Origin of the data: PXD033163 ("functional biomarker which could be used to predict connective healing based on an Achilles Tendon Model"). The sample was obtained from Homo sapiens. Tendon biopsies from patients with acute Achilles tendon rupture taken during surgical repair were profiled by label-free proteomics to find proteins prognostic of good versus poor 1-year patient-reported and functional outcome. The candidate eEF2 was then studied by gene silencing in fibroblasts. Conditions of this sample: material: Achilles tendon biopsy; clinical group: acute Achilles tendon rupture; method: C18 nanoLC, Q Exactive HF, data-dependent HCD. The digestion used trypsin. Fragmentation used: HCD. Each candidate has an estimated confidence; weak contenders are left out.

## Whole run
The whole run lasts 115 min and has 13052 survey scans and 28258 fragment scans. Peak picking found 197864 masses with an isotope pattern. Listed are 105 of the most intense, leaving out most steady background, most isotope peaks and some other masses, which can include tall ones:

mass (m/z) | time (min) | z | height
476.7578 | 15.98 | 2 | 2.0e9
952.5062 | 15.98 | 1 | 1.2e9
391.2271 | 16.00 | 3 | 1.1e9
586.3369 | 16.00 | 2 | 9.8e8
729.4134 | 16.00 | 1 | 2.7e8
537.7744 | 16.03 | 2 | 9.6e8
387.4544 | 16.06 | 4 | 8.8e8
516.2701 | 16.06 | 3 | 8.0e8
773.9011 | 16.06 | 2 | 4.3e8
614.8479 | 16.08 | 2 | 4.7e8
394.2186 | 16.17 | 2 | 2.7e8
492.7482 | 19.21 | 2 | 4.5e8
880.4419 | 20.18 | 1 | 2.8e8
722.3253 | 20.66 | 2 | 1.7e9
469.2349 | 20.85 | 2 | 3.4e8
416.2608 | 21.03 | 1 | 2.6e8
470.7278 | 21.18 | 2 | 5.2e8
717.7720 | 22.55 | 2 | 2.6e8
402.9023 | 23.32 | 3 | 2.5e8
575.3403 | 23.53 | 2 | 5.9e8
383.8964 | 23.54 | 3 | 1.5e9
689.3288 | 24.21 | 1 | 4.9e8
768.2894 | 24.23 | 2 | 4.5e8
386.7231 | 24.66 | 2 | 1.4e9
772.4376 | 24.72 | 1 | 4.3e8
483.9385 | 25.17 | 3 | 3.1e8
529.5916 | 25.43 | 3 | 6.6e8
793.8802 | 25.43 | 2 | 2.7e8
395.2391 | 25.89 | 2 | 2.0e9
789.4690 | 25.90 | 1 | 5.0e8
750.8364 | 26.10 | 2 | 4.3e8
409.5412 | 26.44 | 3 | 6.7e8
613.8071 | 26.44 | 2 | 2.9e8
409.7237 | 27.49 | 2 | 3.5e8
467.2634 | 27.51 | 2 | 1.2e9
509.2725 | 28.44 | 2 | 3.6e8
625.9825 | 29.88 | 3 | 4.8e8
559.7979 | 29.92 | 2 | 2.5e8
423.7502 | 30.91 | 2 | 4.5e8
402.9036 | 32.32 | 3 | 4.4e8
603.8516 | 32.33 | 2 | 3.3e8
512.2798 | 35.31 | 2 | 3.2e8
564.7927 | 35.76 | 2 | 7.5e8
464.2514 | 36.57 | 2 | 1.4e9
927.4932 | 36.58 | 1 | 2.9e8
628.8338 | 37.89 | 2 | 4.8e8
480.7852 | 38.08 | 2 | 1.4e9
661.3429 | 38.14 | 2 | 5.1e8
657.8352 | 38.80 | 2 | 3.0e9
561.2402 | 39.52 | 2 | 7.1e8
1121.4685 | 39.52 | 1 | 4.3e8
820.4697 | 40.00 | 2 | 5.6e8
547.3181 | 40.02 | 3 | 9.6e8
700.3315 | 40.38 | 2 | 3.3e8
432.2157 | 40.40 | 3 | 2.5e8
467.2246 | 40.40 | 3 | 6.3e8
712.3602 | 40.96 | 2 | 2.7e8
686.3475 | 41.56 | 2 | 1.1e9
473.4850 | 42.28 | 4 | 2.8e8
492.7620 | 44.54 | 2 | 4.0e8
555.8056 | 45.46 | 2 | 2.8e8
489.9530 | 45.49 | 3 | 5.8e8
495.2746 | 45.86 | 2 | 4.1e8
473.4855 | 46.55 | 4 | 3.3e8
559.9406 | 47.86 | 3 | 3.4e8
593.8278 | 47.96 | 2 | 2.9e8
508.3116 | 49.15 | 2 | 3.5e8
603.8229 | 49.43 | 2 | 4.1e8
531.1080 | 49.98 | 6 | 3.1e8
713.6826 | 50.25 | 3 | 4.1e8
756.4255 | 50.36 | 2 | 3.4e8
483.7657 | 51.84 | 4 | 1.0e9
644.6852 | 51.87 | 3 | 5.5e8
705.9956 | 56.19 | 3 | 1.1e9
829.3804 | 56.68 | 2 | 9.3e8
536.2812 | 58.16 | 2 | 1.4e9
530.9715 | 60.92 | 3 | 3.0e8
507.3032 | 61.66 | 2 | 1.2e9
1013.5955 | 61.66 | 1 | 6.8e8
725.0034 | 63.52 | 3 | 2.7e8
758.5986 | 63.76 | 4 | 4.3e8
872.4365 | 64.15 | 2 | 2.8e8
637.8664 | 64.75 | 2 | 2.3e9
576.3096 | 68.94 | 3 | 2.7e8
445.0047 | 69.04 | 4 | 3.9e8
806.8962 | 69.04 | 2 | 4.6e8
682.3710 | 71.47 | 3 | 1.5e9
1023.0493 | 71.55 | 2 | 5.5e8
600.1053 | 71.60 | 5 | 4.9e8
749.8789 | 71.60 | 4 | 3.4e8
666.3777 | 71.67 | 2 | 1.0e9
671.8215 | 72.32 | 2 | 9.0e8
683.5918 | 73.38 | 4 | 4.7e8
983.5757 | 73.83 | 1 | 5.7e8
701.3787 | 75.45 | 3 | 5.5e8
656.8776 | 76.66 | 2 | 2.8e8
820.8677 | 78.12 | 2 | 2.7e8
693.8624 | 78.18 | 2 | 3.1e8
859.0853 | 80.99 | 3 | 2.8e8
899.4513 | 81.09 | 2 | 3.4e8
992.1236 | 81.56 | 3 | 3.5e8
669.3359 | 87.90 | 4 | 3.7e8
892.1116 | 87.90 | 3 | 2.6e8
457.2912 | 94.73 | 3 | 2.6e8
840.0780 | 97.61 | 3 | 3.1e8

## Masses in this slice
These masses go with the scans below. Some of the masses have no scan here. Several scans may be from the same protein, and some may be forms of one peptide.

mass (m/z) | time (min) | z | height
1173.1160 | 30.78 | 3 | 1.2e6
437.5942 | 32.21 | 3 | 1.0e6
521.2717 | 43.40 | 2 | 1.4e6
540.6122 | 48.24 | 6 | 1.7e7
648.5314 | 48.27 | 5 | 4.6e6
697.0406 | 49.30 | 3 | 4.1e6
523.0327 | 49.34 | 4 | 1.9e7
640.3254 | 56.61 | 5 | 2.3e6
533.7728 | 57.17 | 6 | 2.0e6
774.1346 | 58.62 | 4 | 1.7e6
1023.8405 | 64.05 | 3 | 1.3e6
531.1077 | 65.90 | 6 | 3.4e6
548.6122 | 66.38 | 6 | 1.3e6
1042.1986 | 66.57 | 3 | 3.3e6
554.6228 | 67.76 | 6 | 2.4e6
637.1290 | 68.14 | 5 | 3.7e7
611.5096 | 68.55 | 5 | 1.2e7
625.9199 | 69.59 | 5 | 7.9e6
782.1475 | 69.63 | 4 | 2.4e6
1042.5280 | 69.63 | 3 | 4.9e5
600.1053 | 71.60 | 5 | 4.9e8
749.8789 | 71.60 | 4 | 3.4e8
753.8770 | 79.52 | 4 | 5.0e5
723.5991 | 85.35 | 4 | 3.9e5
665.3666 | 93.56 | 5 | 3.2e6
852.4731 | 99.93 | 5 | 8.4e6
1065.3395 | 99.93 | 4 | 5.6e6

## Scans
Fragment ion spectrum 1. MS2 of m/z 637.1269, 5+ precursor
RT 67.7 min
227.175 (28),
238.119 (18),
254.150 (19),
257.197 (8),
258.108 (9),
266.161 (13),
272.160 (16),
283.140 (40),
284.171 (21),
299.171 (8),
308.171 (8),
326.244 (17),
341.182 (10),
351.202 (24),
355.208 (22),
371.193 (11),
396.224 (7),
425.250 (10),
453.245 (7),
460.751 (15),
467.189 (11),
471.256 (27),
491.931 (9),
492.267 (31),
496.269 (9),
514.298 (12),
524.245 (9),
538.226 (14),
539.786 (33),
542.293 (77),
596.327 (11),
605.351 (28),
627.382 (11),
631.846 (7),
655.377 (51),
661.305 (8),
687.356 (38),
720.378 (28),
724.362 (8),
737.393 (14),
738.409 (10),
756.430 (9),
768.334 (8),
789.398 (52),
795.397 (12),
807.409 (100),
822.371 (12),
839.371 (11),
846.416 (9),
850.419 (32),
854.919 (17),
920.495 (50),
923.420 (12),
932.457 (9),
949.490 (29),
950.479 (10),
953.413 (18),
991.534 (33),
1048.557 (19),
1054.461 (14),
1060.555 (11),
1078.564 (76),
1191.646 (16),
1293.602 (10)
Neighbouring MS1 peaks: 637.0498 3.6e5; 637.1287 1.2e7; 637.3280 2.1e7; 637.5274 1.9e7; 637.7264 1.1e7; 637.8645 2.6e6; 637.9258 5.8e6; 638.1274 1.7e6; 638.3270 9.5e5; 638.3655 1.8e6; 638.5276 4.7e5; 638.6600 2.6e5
Peptide candidates:
1) [Carbamidomethyl]-KVADALTNAVAHVDDMPNALSALSDLHAHK	0.70
What each peak is: y2 at 284.171 | y3 at 355.208 | y4 at 492.267 | y5 at 605.351 | y6 at 720.378 | y7 at 807.409 | y8 at 920.495 | y8++ at 460.751 | y9 at 991.534 | y9++ at 496.269 | y10 at 1078.564 | y10++ at 539.786 | y11 at 1191.646 | y11++ at 596.327 | y12++ at 631.846 | y14++ at 737.393 | y14+++ at 491.931 | b4 at 471.256 | b5 at 542.293 | b6 at 655.377 | b7 at 756.430 | b15++ at 789.398 | b16++ at 854.919 | y2-H2O at 266.161 | y10-H2O at 1060.555 | b4-H2O at 453.245 | b7-H2O at 738.409 | a2 at 257.197 | a5 at 514.298 | a6 at 627.382 | int(ALS-H2O) at 254.150 | int(ADA) at 258.108 | int(ALS) at 272.160 | int(PNA) at 283.140 | int(NAL) at 299.171 | int(VAH) at 308.171 | int(ADAL) at 371.193 | int(PNAL) at 396.224 | int(HVDD) at 467.189

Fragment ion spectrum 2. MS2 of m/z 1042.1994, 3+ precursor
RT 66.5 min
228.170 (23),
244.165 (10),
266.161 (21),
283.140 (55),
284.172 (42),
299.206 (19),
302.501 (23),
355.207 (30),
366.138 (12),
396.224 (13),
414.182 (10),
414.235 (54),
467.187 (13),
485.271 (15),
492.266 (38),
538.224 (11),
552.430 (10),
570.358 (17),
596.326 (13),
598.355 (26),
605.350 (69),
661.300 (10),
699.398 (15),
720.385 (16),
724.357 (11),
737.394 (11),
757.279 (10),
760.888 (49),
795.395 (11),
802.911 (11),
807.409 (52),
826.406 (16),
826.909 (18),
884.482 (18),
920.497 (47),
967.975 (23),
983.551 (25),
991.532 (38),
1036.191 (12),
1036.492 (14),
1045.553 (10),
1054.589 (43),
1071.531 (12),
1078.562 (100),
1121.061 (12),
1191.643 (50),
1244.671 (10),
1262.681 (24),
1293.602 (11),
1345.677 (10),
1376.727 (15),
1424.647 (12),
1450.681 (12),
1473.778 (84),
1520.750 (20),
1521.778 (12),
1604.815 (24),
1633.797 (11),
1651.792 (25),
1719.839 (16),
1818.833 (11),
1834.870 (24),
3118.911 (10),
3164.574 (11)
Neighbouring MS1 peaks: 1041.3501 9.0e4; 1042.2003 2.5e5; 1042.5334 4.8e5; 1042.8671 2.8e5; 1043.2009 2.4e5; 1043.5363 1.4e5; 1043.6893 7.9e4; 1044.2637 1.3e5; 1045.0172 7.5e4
Peptide candidates:
1) KVADALTNAVAHVDDMPNALSALSDLHAHK	0.99
What each peak is: y2 at 284.172 | y3 at 355.207 | y4 at 492.266 | y5 at 605.350 | y6 at 720.385 | y7 at 807.409 | y8 at 920.497 | y9 at 991.532 | y10 at 1078.562 | y12 at 1262.681 | y13 at 1376.727 | y14 at 1473.778 | y14++ at 737.394 | y15 at 1604.815 | y15++ at 802.911 | y16 at 1719.839 | y17 at 1834.870 | y20++ at 1071.531 | y21++ at 1121.061 | b2 at 228.170 | b3 at 299.206 | b4 at 414.235 | b5 at 485.271 | b6 at 598.355 | b7 at 699.398 | b9 at 884.482 | b10 at 983.551 | b11 at 1054.589 | b12 at 1191.643 | b12++ at 596.326 | b15 at 1520.750 | b15++ at 760.888 | b16 at 1651.792 | b16++ at 826.406 | y2-H2O at 266.161 | y12-H2O at 1244.671 | b4-H2O at 396.224 | b16-H2O at 1633.797 | a6 at 570.358 | parent-H2O+++ at 1036.191 | int(PNA) at 283.140 | int(MPNA) at 414.182 | int(HVDD) at 467.187 | b16++ isotope at 826.909

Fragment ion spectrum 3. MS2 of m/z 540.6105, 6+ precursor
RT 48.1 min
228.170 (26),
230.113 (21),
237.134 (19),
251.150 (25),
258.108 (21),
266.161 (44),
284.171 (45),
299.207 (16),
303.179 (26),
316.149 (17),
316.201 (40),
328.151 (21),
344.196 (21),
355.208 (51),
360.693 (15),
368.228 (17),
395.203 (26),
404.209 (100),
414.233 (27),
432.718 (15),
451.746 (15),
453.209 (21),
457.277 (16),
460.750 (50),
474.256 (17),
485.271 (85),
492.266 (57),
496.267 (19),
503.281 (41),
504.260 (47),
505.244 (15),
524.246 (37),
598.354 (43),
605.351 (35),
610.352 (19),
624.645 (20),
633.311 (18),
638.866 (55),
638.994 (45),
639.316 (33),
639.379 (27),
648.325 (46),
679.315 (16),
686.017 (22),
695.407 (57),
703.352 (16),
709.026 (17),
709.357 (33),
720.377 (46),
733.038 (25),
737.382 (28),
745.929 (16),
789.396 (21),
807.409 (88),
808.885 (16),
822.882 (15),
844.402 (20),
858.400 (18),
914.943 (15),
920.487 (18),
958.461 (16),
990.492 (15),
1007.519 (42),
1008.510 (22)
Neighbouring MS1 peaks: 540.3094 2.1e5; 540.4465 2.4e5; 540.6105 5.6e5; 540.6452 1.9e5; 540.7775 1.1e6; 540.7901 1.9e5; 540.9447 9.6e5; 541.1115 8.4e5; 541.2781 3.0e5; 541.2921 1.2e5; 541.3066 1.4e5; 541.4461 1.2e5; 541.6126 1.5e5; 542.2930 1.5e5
Peptide candidates: no peptide assigned

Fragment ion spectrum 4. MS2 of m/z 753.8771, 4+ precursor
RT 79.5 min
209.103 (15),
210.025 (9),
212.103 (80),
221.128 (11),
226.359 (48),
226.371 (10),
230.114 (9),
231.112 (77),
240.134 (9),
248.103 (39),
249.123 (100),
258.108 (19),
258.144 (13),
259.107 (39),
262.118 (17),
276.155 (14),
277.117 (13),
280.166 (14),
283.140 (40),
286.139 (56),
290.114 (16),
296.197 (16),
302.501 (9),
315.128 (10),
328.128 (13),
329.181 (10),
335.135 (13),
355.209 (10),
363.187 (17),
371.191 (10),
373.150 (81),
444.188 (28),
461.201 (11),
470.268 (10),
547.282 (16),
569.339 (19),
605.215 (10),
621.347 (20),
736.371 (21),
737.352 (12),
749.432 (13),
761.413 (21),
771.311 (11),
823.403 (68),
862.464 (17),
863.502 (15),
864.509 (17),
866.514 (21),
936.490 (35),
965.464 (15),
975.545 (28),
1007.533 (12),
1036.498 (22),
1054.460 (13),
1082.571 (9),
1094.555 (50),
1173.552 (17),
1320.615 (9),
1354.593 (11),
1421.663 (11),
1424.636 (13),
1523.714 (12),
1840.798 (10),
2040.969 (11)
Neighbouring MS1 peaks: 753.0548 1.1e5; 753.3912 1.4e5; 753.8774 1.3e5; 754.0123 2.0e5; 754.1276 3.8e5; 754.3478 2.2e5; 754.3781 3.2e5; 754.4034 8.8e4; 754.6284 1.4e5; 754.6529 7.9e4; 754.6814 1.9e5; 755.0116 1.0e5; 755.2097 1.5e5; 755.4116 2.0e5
Peptide candidates:
1) VADALTNAVAHVDDMPNALSALSDLH[Oxidation]AHK	0.35
What each peak is: y3 at 355.209 | y5 at 621.347 | y6 at 736.371 | y7 at 823.403 | y8 at 936.490 | y9 at 1007.533 | y10 at 1094.555 | b3 at 286.139 | b15 at 1523.714 | a3 at 258.144 | int(ADA) at 258.108 | int(PNA) at 283.140 | int(LTN) at 329.181 | int(ADAL) at 371.191

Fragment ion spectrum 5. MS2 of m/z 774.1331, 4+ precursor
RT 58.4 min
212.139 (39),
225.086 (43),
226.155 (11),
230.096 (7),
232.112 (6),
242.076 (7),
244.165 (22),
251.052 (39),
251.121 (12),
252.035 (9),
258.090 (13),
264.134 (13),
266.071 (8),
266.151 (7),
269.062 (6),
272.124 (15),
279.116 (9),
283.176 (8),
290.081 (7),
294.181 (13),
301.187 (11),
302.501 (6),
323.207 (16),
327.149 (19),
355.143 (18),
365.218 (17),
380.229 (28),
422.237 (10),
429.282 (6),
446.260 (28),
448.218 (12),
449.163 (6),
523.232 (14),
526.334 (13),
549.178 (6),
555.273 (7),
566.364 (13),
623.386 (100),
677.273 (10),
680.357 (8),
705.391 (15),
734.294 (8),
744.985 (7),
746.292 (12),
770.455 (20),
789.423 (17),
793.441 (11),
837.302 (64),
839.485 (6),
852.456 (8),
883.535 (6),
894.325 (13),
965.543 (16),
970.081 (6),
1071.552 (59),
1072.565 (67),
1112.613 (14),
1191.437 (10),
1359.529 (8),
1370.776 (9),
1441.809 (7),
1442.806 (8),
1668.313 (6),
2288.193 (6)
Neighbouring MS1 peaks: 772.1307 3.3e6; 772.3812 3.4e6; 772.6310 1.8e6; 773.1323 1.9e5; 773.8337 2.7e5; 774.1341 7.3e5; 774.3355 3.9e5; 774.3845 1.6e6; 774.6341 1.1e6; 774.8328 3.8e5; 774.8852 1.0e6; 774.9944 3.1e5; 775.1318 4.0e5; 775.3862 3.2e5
Peptide candidates:
1) KC[Carbamidomethyl]C[Carbamidomethyl]VEC[Carbamidomethyl]PPC[Carbamidomethyl]PAPPVAGPSVFLFPPK[Carbamidomethyl]PK	0.70
What each peak is: y2 at 244.165 | y3 at 429.282 | y4 at 526.334 | y5 at 623.386 | y6 at 770.455 | y7 at 883.535 | y12 at 1370.776 | y13 at 1441.809 | b3 at 449.163 | b3++ at 225.086 | b5 at 677.273 | b6 at 837.302 | b9 at 1191.437 | b11 at 1359.529 | y2-H2O at 226.155 | int(PAP) at 266.151 | int(PPV) at 294.181 | int(C[Carbamidomethyl]PP) at 355.143 | int(APPV) at 365.218 | int(PPK[Carbamidomethyl]) at 380.229 | int(PPVAG) at 422.237 | int(PPC[Carbamidomethyl]PA) at 523.232 | int(C[Carbamidomethyl]C[Carbamidomethyl]VE) at 549.178 | y13 isotope at 1442.806

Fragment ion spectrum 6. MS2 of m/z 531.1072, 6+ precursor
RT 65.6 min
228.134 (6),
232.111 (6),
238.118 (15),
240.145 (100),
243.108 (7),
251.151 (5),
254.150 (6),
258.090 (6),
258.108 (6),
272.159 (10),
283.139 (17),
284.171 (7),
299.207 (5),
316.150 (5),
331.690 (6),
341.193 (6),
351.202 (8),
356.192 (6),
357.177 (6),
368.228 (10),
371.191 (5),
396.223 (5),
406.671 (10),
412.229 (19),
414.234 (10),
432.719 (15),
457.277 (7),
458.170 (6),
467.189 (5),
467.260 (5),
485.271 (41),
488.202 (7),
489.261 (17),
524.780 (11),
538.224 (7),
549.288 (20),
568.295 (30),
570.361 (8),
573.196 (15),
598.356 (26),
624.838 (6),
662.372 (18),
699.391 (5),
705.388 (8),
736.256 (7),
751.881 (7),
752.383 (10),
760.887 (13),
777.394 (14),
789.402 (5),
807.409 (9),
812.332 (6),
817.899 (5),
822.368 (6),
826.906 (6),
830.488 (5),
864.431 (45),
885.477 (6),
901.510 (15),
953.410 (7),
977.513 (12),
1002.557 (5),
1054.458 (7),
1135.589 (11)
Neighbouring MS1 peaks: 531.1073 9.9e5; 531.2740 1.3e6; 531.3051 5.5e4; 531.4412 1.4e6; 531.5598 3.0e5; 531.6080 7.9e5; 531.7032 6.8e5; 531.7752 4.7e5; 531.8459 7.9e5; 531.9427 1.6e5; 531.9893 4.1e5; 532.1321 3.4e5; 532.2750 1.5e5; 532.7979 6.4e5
Compared with scan 2, this peptide measures about 57.02 Da heavier. Recurring here: scan 2's b3, b4, b5, b6 and b15++. Shifted by that mass: scan 2's y2 to 341.193, y3 to 412.229, y4 to 549.288, y5 to 662.372, y6 to 777.394.
Peptide candidates:
1) KVADALTNAVAHVDDMPNALSALSDLHAH[Carbamidomethyl]K	0.65
What each peak is: y2 at 341.193 | y3 at 412.229 | y4 at 549.288 | y5 at 662.372 | y5++ at 331.690 | y6 at 777.394 | y7 at 864.431 | y7++ at 432.719 | y8 at 977.513 | y8++ at 489.261 | y9++ at 524.780 | y10 at 1135.589 | y10++ at 568.295 | y11++ at 624.838 | b3 at 299.207 | b4 at 414.234 | b5 at 485.271 | b6 at 598.356 | b15++ at 760.887 | b4-H2O at 396.223 | b5-H2O at 467.260 | b15-H2O++ at 751.881 | b16-NH3++ at 817.899 | a5 at 457.277 | a6 at 570.361 | int(LH) at 251.151 | int(ALS-H2O) at 254.150 | int(ADA) at 258.108 | int(ALS) at 272.159 | int(PNA) at 283.139 | int(LSD) at 316.150 | int(NAVA) at 356.192 | int(VADA) at 357.177 | int(ADAL) at 371.191 | int(DMPN) at 458.170 | int(HVDD) at 467.189 | b15-H2O++ isotope at 752.383

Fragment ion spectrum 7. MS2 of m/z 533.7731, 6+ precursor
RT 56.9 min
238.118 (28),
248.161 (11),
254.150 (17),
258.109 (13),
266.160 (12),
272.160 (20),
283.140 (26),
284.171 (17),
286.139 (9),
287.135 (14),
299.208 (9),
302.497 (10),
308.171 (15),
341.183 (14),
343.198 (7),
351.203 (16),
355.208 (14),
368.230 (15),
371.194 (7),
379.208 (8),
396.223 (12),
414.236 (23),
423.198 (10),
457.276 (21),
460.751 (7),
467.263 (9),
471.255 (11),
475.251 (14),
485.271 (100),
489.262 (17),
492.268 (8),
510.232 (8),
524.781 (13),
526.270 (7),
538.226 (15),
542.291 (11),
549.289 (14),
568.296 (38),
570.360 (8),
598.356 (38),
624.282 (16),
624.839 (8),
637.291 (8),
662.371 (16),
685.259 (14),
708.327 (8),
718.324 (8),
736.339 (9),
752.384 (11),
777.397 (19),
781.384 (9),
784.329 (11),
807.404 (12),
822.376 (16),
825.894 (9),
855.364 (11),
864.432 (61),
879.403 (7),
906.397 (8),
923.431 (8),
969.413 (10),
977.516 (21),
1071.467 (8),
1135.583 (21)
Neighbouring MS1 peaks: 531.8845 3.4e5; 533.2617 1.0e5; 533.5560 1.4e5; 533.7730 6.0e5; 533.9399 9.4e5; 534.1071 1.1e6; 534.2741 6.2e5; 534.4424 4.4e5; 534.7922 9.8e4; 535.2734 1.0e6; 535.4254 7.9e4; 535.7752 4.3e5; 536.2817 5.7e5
Peptide candidates:
1) KVADALTNAVAHVDDM[Oxidation]PNALSALSDLH[Carbamidomethyl]AHK	0.25
2) KVADALTNAVAHVDDMP[Oxidation]NALSALSDLH[Carbamidomethyl]AHK	0.10
The doubt is over which residue is modified.
What each peak is (top candidate): y2 at 284.171 | y3 at 355.208 | y4 at 549.289 | y5 at 662.371 | y6 at 777.397 | y7 at 864.432 | y8 at 977.516 | y8++ at 489.262 | y9++ at 524.781 | y10 at 1135.583 | y10++ at 568.296 | y11++ at 624.839 | b3 at 299.208 | b4 at 414.236 | b5 at 485.271 | b6 at 598.356 | y2-H2O at 266.160 | b4-H2O at 396.223 | b5-H2O at 467.263 | b16-NH3++ at 825.894 | a5 at 457.276 | a6 at 570.360 | int(ALS-H2O) at 254.150 | int(ADA) at 258.109 | int(ALS) at 272.160 | int(PNA) at 283.140 | int(VAD) at 286.139 | int(TNA) at 287.135 | int(LH[Carbamidomethyl]) at 308.171 | int(ALSA) at 343.198 | int(ADAL) at 371.194 | int(LH[Carbamidomethyl]A) at 379.208 | int(DLH[Carbamidomethyl]) at 423.198 | int(SDLH[Carbamidomethyl]) at 510.232

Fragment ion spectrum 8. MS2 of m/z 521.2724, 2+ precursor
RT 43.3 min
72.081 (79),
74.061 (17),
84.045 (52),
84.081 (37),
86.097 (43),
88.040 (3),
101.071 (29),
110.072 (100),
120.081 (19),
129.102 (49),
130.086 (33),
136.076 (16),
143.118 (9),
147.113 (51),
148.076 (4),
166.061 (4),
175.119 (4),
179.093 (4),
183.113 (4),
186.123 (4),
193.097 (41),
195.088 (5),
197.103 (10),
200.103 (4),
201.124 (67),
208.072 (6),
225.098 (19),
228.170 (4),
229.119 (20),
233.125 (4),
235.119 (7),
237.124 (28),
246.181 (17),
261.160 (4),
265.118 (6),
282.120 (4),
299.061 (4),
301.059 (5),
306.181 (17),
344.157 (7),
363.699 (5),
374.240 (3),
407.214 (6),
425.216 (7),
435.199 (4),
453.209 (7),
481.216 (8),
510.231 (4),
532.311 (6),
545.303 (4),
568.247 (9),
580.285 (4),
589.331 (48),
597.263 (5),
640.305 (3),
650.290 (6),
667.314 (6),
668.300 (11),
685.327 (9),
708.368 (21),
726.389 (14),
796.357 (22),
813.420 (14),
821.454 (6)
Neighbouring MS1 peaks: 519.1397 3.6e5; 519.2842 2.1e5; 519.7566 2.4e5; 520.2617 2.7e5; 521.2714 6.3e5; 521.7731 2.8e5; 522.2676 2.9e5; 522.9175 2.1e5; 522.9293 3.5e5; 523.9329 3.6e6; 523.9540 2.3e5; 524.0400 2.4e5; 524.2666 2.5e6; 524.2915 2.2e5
Peptide candidates:
1) DLSHGSAQVK	0.90
What each peak is: y1 at 147.113 | y2 at 246.181 | y3 at 374.240 | y5 at 532.311 | y6 at 589.331 | y7 at 726.389 | y7++ at 363.699 | y8 at 813.420 | y8++ at 407.214 | b2 at 229.119 | b4 at 453.209 | b5 at 510.231 | b6 at 597.263 | b7 at 668.300 | b8 at 796.357 | y1-H2O at 129.102 | y1-NH3 at 130.086 | y2-H2O at 228.170 | b4-H2O at 435.199 | b7-H2O at 650.290 | a1 at 88.040 | a2 at 201.124 | a4 at 425.216 | a7 at 640.305 | int(HG) at 195.088 | int(SH-CO) at 197.103 | int(AQ) at 200.103 | int(SH) at 225.098 | int(SHG) at 282.120 | int(GSAQ) at 344.157 | imm. V at 72.081 | imm. Q-NH3 at 84.045 | imm. K-NH3 at 84.081 | imm. L/I at 86.097 | imm. Q at 101.071 | imm. H at 110.072

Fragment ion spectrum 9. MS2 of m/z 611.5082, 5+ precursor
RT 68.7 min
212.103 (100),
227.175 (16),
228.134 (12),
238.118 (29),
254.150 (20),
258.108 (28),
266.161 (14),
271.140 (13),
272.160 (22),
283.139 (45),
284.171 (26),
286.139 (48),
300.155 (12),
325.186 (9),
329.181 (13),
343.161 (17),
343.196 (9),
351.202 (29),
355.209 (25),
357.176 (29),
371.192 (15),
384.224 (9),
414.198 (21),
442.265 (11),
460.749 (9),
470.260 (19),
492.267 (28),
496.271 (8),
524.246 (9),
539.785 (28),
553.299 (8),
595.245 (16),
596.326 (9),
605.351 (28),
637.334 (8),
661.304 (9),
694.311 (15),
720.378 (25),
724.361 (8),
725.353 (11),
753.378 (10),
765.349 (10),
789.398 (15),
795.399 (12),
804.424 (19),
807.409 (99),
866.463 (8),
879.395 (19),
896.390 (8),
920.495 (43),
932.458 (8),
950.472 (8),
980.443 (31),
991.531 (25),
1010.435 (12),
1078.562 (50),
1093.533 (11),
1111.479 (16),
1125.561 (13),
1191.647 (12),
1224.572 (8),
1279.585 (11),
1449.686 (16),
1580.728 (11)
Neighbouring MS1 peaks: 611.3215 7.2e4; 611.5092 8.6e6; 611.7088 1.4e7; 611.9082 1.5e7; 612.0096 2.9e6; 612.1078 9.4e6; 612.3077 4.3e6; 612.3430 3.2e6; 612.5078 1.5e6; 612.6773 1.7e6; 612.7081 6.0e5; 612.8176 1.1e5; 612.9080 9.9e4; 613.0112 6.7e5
Peptide candidates:
1) [Carbamidomethyl]-VADALTNAVAHVDDMPNALSALSDLHAHK	0.35
What each peak is: y2 at 284.171 | y3 at 355.209 | y4 at 492.267 | y5 at 605.351 | y6 at 720.378 | y7 at 807.409 | y8 at 920.495 | y8++ at 460.749 | y9 at 991.531 | y9++ at 496.271 | y10 at 1078.562 | y10++ at 539.785 | y11 at 1191.647 | y11++ at 596.326 | b2 at 228.134 | b3 at 343.161 | b4 at 414.198 | b14 at 1449.686 | b14++ at 725.353 | b15 at 1580.728 | y2-H2O at 266.161 | y7-H2O at 789.398 | b7-H2O at 724.361 | b8-H2O at 795.399 | int(PN) at 212.103 | int(ALS-H2O) at 254.150 | int(ADA) at 258.108 | int(ALS) at 272.160 | int(PNA) at 283.139 | int(DAL) at 300.155 | int(LTN) at 329.181 | int(ALSA) at 343.196 | int(ADAL) at 371.192

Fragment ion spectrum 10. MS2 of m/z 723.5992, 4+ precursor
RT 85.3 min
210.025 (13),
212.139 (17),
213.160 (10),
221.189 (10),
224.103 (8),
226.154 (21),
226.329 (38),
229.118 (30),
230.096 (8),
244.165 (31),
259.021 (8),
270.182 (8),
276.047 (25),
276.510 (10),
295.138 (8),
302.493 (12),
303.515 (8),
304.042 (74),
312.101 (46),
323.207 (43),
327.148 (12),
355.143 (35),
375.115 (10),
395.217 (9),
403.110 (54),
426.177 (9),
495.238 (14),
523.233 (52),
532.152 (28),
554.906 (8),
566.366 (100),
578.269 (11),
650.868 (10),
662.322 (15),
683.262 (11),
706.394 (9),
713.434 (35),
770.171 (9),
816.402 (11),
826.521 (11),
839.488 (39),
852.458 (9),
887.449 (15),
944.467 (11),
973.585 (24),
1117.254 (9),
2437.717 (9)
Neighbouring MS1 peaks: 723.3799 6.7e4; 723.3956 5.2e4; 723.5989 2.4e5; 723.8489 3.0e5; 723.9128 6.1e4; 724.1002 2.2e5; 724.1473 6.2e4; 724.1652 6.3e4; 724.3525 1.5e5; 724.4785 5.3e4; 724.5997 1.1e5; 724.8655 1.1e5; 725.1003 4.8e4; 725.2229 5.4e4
Peptide candidates:
1) C[Pyro-carbamidomethyl]C[Carbamidomethyl]VEC[Carbamidomethyl]PPC[Carbamidomethyl]PAPPVAGPSVFLFPPKPK	0.40
What each peak is: y2 at 244.165 | y5 at 566.366 | y6 at 713.434 | y7 at 826.521 | y8 at 973.585 | y16++ at 839.488 | b2 at 304.042 | b3 at 403.110 | b4 at 532.152 | y2-H2O at 226.154 | a2 at 276.047 | a3 at 375.115 | int(VE) at 229.118 | int(PPK) at 323.207 | int(C[Carbamidomethyl]PP) at 355.143 | int(PC[Carbamidomethyl]PA) at 426.177 | int(PPC[Carbamidomethyl]PA) at 523.233

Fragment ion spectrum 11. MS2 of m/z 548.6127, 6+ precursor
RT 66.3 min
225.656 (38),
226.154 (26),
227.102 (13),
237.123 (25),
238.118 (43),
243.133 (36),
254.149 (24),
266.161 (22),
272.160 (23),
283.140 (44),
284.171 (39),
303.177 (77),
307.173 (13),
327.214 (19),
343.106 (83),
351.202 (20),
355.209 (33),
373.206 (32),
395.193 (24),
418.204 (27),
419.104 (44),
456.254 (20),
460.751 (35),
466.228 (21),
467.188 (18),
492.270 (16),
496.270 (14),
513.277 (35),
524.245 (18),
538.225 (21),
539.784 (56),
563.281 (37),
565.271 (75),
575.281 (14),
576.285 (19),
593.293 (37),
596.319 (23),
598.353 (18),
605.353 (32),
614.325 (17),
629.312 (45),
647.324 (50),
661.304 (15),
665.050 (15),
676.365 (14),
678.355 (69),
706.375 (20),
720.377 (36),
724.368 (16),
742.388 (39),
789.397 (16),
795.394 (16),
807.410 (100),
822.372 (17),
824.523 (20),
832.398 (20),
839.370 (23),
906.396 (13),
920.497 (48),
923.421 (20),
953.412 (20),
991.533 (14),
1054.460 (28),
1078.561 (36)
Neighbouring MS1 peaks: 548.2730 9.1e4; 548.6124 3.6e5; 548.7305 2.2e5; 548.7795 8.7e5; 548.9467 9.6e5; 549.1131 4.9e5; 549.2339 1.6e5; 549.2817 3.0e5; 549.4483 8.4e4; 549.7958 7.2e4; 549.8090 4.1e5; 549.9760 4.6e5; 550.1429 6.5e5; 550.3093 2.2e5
Peptide candidates:
1) K[Hex]VADALTNAVAHVDDMPNALSALSDLHAHK	0.40
What each peak is: y2 at 284.171 | y3 at 355.209 | y4 at 492.270 | y5 at 605.353 | y5++ at 303.177 | y6 at 720.377 | y7 at 807.410 | y8 at 920.497 | y8++ at 460.751 | y9 at 991.533 | y9++ at 496.270 | y10 at 1078.561 | y10++ at 539.784 | b4 at 576.285 | b5 at 647.324 | y2-H2O at 266.161 | y7-H2O at 789.397 | b5-H2O at 629.312 | b6-H2O at 742.388 | int(ALS-H2O) at 254.149 | int(ALS) at 272.160 | int(PNA) at 283.140 | int(HVDD) at 467.188

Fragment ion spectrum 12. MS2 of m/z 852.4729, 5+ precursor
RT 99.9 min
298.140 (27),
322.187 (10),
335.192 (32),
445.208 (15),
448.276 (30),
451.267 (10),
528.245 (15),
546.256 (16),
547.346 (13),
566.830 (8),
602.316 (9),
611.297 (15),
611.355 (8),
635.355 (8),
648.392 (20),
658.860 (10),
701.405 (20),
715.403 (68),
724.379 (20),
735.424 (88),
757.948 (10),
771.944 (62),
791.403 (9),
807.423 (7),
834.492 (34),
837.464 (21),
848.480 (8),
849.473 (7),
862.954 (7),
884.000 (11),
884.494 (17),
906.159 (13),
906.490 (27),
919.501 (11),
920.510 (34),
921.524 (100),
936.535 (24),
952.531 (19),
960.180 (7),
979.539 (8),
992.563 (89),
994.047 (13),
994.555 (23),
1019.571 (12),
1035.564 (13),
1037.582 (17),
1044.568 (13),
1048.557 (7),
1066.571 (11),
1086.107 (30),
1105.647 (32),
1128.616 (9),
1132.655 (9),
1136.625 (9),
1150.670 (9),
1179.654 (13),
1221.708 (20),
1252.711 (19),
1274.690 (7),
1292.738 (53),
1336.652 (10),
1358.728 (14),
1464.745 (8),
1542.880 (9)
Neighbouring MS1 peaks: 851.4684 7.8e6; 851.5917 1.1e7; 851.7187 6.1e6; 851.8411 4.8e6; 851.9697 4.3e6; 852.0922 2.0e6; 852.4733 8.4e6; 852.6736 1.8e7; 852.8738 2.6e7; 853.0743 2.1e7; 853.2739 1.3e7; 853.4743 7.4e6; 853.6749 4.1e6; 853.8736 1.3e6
Peptide candidates:
1) LLSHC[Carbamidomethyl]LLVTLAAHLPAEFTPAVHASLDKFLASVSTVLTSK	0.99
What each peak is: y3 at 335.192 | y4 at 448.276 | y5 at 547.346 | y6 at 648.392 | y7 at 735.424 | y8 at 834.492 | y9 at 921.524 | y10 at 992.563 | y11 at 1105.647 | y12 at 1252.711 | y16++ at 848.480 | y17++ at 884.000 | y18++ at 952.531 | y18+++ at 635.355 | y21++ at 1086.107 | y22++ at 1136.625 | y24++ at 1274.690 | y26++ at 1358.728 | y26+++ at 906.159 | b4 at 451.267 | b5 at 611.297 | b6 at 724.379 | b7 at 837.464 | b8 at 936.535 | b9 at 1037.582 | b10 at 1150.670 | b11 at 1221.708 | b11++ at 611.355 | b12 at 1292.738 | b13++ at 715.403 | b14 at 1542.880 | b14++ at 771.944 | b17++ at 920.510 | b18++ at 994.047 | b19++ at 1044.568 | b21++ at 1128.616 | b27+++ at 960.180 | b9-H2O at 1019.571 | b10-H2O at 1132.655 | b10-H2O++ at 566.830 | b19-H2O++ at 1035.564 | int(PAE) at 298.140 | int(AHL) at 322.187 | int(PAEF) at 445.208 | int(PAEFT) at 546.256 | y17++ isotope at 884.494 | y26+++ isotope at 906.490 | b18++ isotope at 994.555

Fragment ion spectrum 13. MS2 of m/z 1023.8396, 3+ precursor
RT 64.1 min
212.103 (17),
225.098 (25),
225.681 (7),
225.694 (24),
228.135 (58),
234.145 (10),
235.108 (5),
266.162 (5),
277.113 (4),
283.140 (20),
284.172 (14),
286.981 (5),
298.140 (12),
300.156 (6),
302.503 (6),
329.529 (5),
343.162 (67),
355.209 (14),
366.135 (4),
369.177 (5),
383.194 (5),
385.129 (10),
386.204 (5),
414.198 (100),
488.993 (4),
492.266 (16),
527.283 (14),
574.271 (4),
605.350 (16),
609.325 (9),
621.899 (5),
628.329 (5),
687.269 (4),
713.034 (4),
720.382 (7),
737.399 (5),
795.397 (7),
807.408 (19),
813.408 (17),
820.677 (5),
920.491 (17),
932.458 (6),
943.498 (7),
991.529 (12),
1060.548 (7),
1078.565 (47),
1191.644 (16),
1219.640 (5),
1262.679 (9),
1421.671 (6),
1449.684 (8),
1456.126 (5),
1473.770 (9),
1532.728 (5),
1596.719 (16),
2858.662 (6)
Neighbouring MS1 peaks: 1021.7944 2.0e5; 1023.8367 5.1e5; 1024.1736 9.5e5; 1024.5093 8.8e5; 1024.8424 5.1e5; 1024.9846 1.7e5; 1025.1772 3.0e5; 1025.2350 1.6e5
Compared with scan 2, this peptide measures about 55.08 Da lighter. Shared peaks include that scan's y6, y7, y8, y9, y10, y12, y14 and y14++. Shifted by that mass: scan 2's b16 to 1596.719 (b15 here).
Peptide candidates:
1) [Carbamidomethyl]-VADALTNAVAHVDDM[Oxidation]PNALSALSDLHAHK	0.75
What each peak is: y2 at 284.172 | y3 at 355.209 | y4 at 492.266 | y5 at 605.350 | y6 at 720.382 | y7 at 807.408 | y8 at 920.491 | y9 at 991.529 | y10 at 1078.565 | y11 at 1191.644 | y12 at 1262.679 | y14 at 1473.770 | y14++ at 737.399 | y27++ at 1421.671 | b2 at 228.135 | b3 at 343.162 | b4 at 414.198 | b5 at 527.283 | b6 at 628.329 | b8 at 813.408 | b12 at 1219.640 | b14 at 1449.684 | b15 at 1596.719 | y2-H2O at 266.162 | y10-H2O at 1060.548 | b8-H2O at 795.397 | b15-CH4SO at 1532.728 | a4 at 386.204 | int(PN) at 212.103 | int(PNA) at 283.140 | int(DAL) at 300.156

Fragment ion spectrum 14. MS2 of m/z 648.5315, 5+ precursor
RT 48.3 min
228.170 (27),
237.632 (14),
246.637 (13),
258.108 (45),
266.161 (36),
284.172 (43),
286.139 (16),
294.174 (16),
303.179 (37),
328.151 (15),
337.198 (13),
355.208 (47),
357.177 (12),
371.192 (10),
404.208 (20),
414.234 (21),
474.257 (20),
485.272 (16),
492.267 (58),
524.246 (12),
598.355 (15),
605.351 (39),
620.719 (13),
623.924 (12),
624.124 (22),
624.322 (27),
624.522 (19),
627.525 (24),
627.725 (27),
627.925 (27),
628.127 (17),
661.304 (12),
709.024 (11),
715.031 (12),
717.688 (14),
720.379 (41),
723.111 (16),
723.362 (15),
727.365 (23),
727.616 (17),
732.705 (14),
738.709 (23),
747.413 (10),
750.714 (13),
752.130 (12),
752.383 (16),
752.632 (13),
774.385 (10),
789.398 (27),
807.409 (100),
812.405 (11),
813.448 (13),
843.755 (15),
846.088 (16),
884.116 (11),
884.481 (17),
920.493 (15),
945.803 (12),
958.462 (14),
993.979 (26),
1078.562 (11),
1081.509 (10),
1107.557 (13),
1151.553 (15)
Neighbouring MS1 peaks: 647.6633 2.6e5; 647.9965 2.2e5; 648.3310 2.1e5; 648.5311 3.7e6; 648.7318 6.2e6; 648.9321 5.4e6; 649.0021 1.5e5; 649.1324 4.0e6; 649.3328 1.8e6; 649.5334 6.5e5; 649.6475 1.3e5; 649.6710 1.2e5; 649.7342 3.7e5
Peptide candidates: none found

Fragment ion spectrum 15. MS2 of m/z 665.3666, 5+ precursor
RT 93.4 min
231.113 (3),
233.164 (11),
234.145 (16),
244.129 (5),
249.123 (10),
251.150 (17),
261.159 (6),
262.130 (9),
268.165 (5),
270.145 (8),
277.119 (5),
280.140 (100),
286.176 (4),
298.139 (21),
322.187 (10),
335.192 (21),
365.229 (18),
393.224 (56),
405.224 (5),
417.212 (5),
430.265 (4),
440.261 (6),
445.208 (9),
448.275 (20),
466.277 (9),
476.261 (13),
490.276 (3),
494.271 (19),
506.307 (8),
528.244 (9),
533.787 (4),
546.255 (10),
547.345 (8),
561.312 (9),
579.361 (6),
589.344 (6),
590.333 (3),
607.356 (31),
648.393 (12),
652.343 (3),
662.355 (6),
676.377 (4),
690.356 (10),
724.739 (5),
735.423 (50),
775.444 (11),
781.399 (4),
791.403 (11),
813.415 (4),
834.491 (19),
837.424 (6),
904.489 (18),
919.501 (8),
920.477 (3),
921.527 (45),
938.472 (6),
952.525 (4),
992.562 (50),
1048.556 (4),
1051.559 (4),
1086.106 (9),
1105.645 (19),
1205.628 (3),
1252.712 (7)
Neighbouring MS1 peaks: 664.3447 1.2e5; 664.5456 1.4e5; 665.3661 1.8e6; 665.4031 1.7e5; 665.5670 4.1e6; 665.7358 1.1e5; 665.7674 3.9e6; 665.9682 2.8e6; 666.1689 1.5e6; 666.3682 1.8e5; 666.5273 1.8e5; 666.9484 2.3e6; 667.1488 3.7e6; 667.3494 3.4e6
Compared with scan 12, the neutral mass is about 935.53 Da lighter. The peaks in common include that scan's y7, y8, y9, y10, y11, y12, y18++ and y21++. Shifted by that mass: that scan's b11 to 286.176 (b3 here), b14 to 607.356 (b6 here).
Peptide candidates:
1) TLAAHLPAEFTPAVHASLDKFLASVSTVLTSK	0.99
What each peak is: y2 at 234.145 | y3 at 335.192 | y4 at 448.275 | y5 at 547.345 | y6 at 648.393 | y7 at 735.423 | y8 at 834.491 | y9 at 921.527 | y10 at 992.562 | y11 at 1105.645 | y12 at 1252.712 | y18++ at 952.525 | y21++ at 1086.106 | b3 at 286.176 | b5 at 494.271 | b6 at 607.356 | b8 at 775.444 | b9 at 904.489 | b10 at 1051.559 | y4-H2O at 430.265 | b3-H2O at 268.165 | b5-H2O at 476.261 | b6-H2O at 589.344 | a5 at 466.277 | a6 at 579.361 | int(FT-H2O) at 231.113 | int(FL-CO) at 233.164 | int(DK) at 244.129 | int(FT) at 249.123 | int(HL) at 251.150 | int(FL) at 261.159 | int(TPA) at 270.145 | int(EF) at 277.119 | int(AAH) at 280.140 | int(PAE) at 298.139 | int(AHL) at 322.187 | int(LAAH) at 393.224 | int(PAVH) at 405.224 | int(FTPA) at 417.212 | int(PAEF) at 445.208 | int(PAEFT) at 546.255

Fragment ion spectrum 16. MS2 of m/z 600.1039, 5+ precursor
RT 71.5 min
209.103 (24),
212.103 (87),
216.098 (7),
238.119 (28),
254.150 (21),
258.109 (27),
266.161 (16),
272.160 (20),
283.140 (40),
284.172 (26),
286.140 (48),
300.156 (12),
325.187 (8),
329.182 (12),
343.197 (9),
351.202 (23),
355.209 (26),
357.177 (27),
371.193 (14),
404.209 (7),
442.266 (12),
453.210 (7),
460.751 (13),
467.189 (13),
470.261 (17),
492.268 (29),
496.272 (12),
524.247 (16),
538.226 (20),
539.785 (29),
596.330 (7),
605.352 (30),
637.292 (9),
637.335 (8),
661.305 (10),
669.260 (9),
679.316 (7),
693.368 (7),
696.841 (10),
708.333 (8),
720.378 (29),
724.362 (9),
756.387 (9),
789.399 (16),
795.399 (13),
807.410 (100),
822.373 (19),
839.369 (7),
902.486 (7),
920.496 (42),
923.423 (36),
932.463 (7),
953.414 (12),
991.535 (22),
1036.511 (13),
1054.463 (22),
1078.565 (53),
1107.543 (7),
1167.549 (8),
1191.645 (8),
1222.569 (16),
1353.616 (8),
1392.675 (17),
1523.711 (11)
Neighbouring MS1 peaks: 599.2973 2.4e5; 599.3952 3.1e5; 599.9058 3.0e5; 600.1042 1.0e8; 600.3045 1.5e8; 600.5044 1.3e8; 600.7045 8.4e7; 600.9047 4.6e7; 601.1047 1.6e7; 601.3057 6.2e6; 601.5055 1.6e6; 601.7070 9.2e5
Against scan 2, the neutral mass is about 128.09 Da lighter. Shared peaks include that scan's y3, y4, y5, y6, y7, y8, y9 and y10. Moved by the same mass: scan 2's b4 to 286.140 (b3 here), b5 to 357.177 (b4 here), b6 to 470.261 (b5 here), b9 to 756.387 (b8 here), b15 to 1392.675 (b14 here).
Peptide candidates:
1) VADALTNAVAHVDDMPNALSALSDLHAHK	0.99
What each peak is: y2 at 284.172 | y3 at 355.209 | y4 at 492.268 | y5 at 605.352 | y6 at 720.378 | y7 at 807.410 | y7++ at 404.209 | y8 at 920.496 | y8++ at 460.751 | y9 at 991.535 | y9++ at 496.272 | y10 at 1078.565 | y10++ at 539.785 | y11 at 1191.645 | y11++ at 596.330 | b3 at 286.140 | b4 at 357.177 | b5 at 470.261 | b8 at 756.387 | b14 at 1392.675 | b14++ at 696.841 | b15 at 1523.711 | y2-H2O at 266.161 | y7-H2O at 789.399 | y8-H2O at 902.486 | a4 at 329.182 | a5 at 442.266 | int(AH) at 209.103 | int(PN) at 212.103 | int(TN) at 216.098 | int(ALS-H2O) at 254.150 | int(ADA) at 258.109 | int(ALS) at 272.160 | int(PNA) at 283.140 | int(DAL) at 300.156 | int(ALSA) at 343.197 | int(ADAL) at 371.193 | int(SDLH) at 453.210 | int(HVDD) at 467.189

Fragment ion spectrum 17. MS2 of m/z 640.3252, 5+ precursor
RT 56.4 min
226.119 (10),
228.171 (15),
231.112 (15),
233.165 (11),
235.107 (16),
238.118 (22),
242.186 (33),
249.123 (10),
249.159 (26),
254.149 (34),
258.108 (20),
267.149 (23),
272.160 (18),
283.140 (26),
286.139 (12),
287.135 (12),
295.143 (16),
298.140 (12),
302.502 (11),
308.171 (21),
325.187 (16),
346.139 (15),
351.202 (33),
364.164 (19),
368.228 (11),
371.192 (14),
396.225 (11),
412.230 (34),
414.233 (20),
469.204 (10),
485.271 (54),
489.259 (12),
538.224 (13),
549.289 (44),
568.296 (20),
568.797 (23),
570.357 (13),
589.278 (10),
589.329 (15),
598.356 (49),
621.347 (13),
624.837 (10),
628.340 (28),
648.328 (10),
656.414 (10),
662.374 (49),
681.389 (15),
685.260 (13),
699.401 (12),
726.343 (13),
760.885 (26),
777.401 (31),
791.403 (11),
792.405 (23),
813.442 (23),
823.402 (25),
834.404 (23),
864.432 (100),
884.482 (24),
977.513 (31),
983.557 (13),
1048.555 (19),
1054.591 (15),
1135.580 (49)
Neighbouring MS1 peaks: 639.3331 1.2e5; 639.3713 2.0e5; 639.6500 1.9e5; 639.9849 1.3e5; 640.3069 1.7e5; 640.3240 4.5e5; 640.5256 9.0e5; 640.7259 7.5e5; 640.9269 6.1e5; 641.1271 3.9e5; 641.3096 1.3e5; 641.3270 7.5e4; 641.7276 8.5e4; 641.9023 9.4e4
Against scan 2, this peptide measures about 73.01 Da heavier. Recurring here: that scan's b4, b5, b6, b7, b9, b10, b11 and b15++.
Peptide candidates:
1) KVADALTNAVAHVDDM[Oxidation]PNALSALSDLHAH[Carbamidomethyl]K	0.60
2) KVADALTNAVAHVDDM[Oxidation]PNALSALSDLH[Carbamidomethyl]AHK	0.05
The doubt is over which residue is modified.
What each peak is (top candidate): y3 at 412.230 | y4 at 549.289 | y5 at 662.374 | y6 at 777.401 | y7 at 864.432 | y8 at 977.513 | y8++ at 489.259 | y9 at 1048.555 | y10 at 1135.580 | y10++ at 568.296 | y11++ at 624.837 | b2 at 228.171 | b4 at 414.233 | b5 at 485.271 | b6 at 598.356 | b7 at 699.401 | b8 at 813.442 | b9 at 884.482 | b10 at 983.557 | b11 at 1054.591 | b15++ at 760.885 | b16++ at 834.404 | b4-H2O at 396.225 | b7-H2O at 681.389 | a6 at 570.357 | int(ALS-H2O) at 254.149 | int(ADA) at 258.108 | int(ALS) at 272.160 | int(PNA) at 283.140 | int(VAD) at 286.139 | int(TNA) at 287.135 | int(VAH) at 308.171 | int(ADAL) at 371.192 | y10++ isotope at 568.797

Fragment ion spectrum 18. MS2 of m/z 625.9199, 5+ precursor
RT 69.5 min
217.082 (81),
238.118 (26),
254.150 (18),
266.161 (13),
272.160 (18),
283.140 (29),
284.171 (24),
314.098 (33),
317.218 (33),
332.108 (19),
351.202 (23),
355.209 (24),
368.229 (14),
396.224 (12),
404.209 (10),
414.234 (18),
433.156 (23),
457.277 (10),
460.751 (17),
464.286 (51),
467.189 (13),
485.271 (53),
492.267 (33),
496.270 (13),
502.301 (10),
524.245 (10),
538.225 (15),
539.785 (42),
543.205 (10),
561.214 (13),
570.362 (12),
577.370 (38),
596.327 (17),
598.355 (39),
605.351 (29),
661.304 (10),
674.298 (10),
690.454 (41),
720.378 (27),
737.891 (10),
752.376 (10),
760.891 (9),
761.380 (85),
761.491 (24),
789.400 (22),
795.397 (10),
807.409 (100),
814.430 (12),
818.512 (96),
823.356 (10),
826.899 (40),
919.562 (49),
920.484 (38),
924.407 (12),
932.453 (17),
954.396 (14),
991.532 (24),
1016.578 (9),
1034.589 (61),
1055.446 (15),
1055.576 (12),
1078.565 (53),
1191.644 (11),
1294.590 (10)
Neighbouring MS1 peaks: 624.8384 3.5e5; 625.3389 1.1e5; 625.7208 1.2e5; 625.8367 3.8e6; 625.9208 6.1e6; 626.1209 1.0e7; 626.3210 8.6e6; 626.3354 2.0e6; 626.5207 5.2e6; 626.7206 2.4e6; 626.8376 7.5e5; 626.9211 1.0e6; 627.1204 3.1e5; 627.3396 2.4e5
Relative to scan 2, the neutral mass is about 0.99 Da heavier. The peaks in common include scan 2's y2, y3, y4, y5, y6, y7, y9 and y10. Moved by the same mass, divided by the ion's charge: scan 2's b11 to 1055.576, b15++ to 761.380, b16++ to 826.899.
Peptide candidates:
1) KVADALTN[Deamidated]AVAHVDDMPNALSALSDLHAHK	0.95
What each peak is: y2 at 284.171 | y3 at 355.209 | y4 at 492.267 | y5 at 605.351 | y6 at 720.378 | y7 at 807.409 | y7++ at 404.209 | y8++ at 460.751 | y9 at 991.532 | y9++ at 496.270 | y10 at 1078.565 | y10++ at 539.785 | y11 at 1191.644 | y11++ at 596.327 | b4 at 414.234 | b5 at 485.271 | b6 at 598.355 | b8 at 814.430 | b11 at 1055.576 | b15++ at 761.380 | b16++ at 826.899 | b18++ at 932.453 | y2-H2O at 266.161 | y7-H2O at 789.400 | b4-H2O at 396.224 | b15-H2O++ at 752.376 | a5 at 457.277 | a6 at 570.362 | int(TN[Deamidated]) at 217.082 | int(ALS-H2O) at 254.150 | int(ALS) at 272.160 | int(PNA) at 283.140 | int(HVDD) at 467.189

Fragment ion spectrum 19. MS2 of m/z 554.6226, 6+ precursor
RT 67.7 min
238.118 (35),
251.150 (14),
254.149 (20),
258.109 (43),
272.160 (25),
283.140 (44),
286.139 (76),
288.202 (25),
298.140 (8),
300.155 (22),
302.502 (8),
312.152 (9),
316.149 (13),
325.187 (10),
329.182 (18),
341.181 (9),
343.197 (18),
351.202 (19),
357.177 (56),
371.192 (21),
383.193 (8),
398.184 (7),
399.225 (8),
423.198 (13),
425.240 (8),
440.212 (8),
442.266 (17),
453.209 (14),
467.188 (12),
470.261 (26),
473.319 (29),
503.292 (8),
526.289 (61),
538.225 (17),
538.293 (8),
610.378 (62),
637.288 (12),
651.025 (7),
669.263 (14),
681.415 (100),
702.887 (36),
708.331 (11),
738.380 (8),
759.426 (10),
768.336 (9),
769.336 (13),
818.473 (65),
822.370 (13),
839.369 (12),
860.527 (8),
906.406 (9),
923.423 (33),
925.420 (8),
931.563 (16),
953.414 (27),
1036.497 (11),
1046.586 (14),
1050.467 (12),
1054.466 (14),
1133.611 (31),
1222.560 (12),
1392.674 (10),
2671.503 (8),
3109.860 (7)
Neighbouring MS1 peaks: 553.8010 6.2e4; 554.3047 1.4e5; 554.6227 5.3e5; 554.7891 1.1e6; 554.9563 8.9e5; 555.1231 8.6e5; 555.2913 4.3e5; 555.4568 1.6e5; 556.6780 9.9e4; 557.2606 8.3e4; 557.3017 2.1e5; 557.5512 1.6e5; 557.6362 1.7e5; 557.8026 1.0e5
Peptide candidates:
1) VADALTNAVAHVDDMPNALSALSDLHAHK[Carbamidomethyl]LR	0.35
What each peak is: y2 at 288.202 | y3 at 473.319 | y4 at 610.378 | y5 at 681.415 | y6 at 818.473 | y7 at 931.563 | y8 at 1046.586 | y9 at 1133.611 | y12++ at 702.887 | y13++ at 759.426 | b3 at 286.139 | b4 at 357.177 | b5 at 470.261 | b14 at 1392.674 | b8-H2O at 738.380 | a4 at 329.182 | a5 at 442.266 | int(LH) at 251.150 | int(ALS-H2O) at 254.149 | int(ADA) at 258.109 | int(ALS) at 272.160 | int(PNA) at 283.140 | int(LSD-H2O) at 298.140 | int(DAL) at 300.155 | int(LSD) at 316.149 | int(ALSA) at 343.197 | int(ADAL) at 371.192 | int(AHVD) at 423.198 | int(SDLH) at 453.209 | int(HVDD) at 467.188

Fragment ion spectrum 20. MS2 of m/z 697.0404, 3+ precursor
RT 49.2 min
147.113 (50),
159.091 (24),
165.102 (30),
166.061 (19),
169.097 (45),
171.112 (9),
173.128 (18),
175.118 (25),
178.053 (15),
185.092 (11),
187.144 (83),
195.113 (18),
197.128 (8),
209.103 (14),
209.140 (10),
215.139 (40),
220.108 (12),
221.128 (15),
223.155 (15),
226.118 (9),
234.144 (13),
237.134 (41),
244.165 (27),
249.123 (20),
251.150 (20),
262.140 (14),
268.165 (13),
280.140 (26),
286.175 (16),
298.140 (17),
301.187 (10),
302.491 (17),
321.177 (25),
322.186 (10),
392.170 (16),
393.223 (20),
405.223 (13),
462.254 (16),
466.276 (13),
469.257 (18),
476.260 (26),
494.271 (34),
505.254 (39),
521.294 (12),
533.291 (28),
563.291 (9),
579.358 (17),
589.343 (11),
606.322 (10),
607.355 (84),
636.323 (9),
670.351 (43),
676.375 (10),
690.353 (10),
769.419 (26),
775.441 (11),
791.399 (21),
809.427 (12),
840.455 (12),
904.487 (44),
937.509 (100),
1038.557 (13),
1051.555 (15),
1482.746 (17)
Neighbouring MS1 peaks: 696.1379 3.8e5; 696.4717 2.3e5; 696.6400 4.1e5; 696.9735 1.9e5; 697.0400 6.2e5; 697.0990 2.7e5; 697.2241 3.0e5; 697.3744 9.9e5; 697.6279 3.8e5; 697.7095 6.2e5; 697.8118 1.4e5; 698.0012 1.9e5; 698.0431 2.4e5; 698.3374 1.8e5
Against scan 15, this peptide measures about 1233.70 Da lighter. Shared peaks include that scan's b3, b5, b6, b8, b9 and b10. Shifted by that mass, divided by the ion's charge: that scan's y21++ to 469.257 (y9++ here).
Peptide candidates:
1) TLAAHLPAEFTPAVHASLDK	0.99
What each peak is: y1 at 147.113 | y2 at 262.140 | y4 at 462.254 | y5 at 533.291 | y6 at 670.351 | y7 at 769.419 | y8 at 840.455 | y9 at 937.509 | y9++ at 469.257 | y10 at 1038.557 | y14 at 1482.746 | b2 at 215.139 | b3 at 286.175 | b5 at 494.271 | b6 at 607.355 | b8 at 775.441 | b9 at 904.487 | b10 at 1051.555 | b2-H2O at 197.128 | b3-H2O at 268.165 | b5-H2O at 476.260 | b6-H2O at 589.343 | a2 at 187.144 | a5 at 466.276 | a6 at 579.358 | int(PA) at 169.097 | int(AV) at 171.112 | int(AH) at 209.103 | int(VH-CO) at 209.140 | int(FT-CO) at 221.128 | int(HL-CO) at 223.155 | int(VH) at 237.134 | int(FT) at 249.123 | int(HL) at 251.150 | int(AAH) at 280.140 | int(PAE) at 298.140 | int(AHL) at 322.186 | int(LAAH) at 393.223 | int(PAVH) at 405.223 | int(PAVHAS) at 563.291

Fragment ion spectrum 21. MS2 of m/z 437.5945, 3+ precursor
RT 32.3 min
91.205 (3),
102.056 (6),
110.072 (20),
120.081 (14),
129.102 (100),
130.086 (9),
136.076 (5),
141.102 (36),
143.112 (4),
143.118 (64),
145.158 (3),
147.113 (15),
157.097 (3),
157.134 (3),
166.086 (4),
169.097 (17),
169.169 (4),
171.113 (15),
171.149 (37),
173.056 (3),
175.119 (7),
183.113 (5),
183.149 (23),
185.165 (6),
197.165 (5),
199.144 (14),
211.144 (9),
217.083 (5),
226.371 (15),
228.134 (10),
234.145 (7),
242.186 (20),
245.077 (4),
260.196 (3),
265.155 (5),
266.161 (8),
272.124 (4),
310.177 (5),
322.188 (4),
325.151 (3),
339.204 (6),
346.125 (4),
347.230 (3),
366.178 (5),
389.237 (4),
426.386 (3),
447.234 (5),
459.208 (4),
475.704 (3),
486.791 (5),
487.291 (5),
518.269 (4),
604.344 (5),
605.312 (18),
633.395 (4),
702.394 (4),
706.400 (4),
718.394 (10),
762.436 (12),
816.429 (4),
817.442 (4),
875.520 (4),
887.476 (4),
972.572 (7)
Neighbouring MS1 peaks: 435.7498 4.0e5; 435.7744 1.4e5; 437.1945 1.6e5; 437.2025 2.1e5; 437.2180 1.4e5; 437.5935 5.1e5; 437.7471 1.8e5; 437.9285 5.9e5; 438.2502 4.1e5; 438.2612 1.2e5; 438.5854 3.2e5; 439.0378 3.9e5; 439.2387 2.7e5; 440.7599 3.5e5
Peptide candidates:
1) GLPAPIEK[Carbamidomethyl]TISK	0.65
What each peak is: y1 at 147.113 | y2 at 234.145 | y3 at 347.230 | y5 at 633.395 | y6 at 762.436 | y7 at 875.520 | y8 at 972.572 | y8++ at 486.791 | b2 at 171.113 | b4 at 339.204 | y1-H2O at 129.102 | y1-NH3 at 130.086 | a2 at 143.118 | int(K[Carbamidomethyl]TIS) at 487.291 | imm. E at 102.056

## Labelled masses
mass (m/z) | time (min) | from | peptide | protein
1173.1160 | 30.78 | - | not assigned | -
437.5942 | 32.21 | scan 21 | GLPAPIEK[Carbamidomethyl]TISK (uncertain) | IGHG2, if the peptide is right
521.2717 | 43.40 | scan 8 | DLSHGSAQVK | HBA1 (or a close relative)
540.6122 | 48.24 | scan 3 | not assigned | -
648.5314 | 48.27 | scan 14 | not assigned | -
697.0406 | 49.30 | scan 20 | TLAAHLPAEFTPAVHASLDK | HBA1 (or a close relative)
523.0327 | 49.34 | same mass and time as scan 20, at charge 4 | TLAAHLPAEFTPAVHASLDK | HBA1 (or a close relative)
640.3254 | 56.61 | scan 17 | KVADALTNAVAHVDDM[Oxidation]PNALSALSDLHAH[Carbamidomethyl]K (uncertain) | HBA1 (or a close relative), if the peptide is right
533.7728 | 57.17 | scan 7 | KVADALTNAVAHVDDM[Oxidation]PNALSALSDLH[Carbamidomethyl]AHK (only a guess) | HBA1 (or a close relative), if the peptide is right
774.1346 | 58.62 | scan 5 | KC[Carbamidomethyl]C[Carbamidomethyl]VEC[Carbamidomethyl]PPC[Carbamidomethyl]PAPPVAGPSVFLFPPK[Carbamidomethyl]PK (uncertain) | IGHG2, if the peptide is right
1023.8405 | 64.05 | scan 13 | [Carbamidomethyl]-VADALTNAVAHVDDM[Oxidation]PNALSALSDLHAHK (uncertain) | HBA1 (or a close relative), if the peptide is right
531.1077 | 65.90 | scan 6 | KVADALTNAVAHVDDMPNALSALSDLHAH[Carbamidomethyl]K (uncertain) | HBA1 (or a close relative), if the peptide is right
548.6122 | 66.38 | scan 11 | K[Hex]VADALTNAVAHVDDMPNALSALSDLHAHK (only a guess) | HBA1 (or a close relative), if the peptide is right
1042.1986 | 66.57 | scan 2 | KVADALTNAVAHVDDMPNALSALSDLHAHK | HBA1 (or a close relative)
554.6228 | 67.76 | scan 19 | VADALTNAVAHVDDMPNALSALSDLHAHK[Carbamidomethyl]LR (only a guess) | HBA1 (or a close relative), if the peptide is right
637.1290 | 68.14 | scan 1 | [Carbamidomethyl]-KVADALTNAVAHVDDMPNALSALSDLHAHK (uncertain) | HBA1 (or a close relative), if the peptide is right
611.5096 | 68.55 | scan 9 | [Carbamidomethyl]-VADALTNAVAHVDDMPNALSALSDLHAHK (only a guess) | HBA1 (or a close relative), if the peptide is right
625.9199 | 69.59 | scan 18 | KVADALTN[Deamidated]AVAHVDDMPNALSALSDLHAHK | HBA1 (or a close relative)
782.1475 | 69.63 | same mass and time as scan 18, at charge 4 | KVADALTN[Deamidated]AVAHVDDMPNALSALSDLHAHK | HBA1 (or a close relative)
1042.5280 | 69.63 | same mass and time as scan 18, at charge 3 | KVADALTN[Deamidated]AVAHVDDMPNALSALSDLHAHK | HBA1 (or a close relative)
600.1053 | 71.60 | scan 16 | VADALTNAVAHVDDMPNALSALSDLHAHK | HBA1 (or a close relative)
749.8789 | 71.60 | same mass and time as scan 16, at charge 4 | VADALTNAVAHVDDMPNALSALSDLHAHK | HBA1 (or a close relative)
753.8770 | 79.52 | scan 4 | VADALTNAVAHVDDMPNALSALSDLH[Oxidation]AHK (only a guess) | HBA1 (or a close relative), if the peptide is right
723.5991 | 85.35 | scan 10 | C[Pyro-carbamidomethyl]C[Carbamidomethyl]VEC[Carbamidomethyl]PPC[Carbamidomethyl]PAPPVAGPSVFLFPPKPK (only a guess) | IGHG2, if the peptide is right
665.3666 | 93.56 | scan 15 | TLAAHLPAEFTPAVHASLDKFLASVSTVLTSK | HBA1 (or a close relative)
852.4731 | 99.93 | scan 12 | LLSHC[Carbamidomethyl]LLVTLAAHLPAEFTPAVHASLDKFLASVSTVLTSK | HBA1 (or a close relative)
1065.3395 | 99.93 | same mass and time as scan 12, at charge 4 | LLSHC[Carbamidomethyl]LLVTLAAHLPAEFTPAVHASLDKFLASVSTVLTSK | HBA1 (or a close relative)

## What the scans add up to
- Scans 2, 8, 12, 15, 16, 18 and 20: 6 peptides of Hemoglobin subunit alpha (HBA1, P69905). These scans cover residues 48-57, 62-91 and 101-140 of its 142 residues. Scans 1, 4, 6, 7, 9, 11, 13, 17 and 19 may belong here too.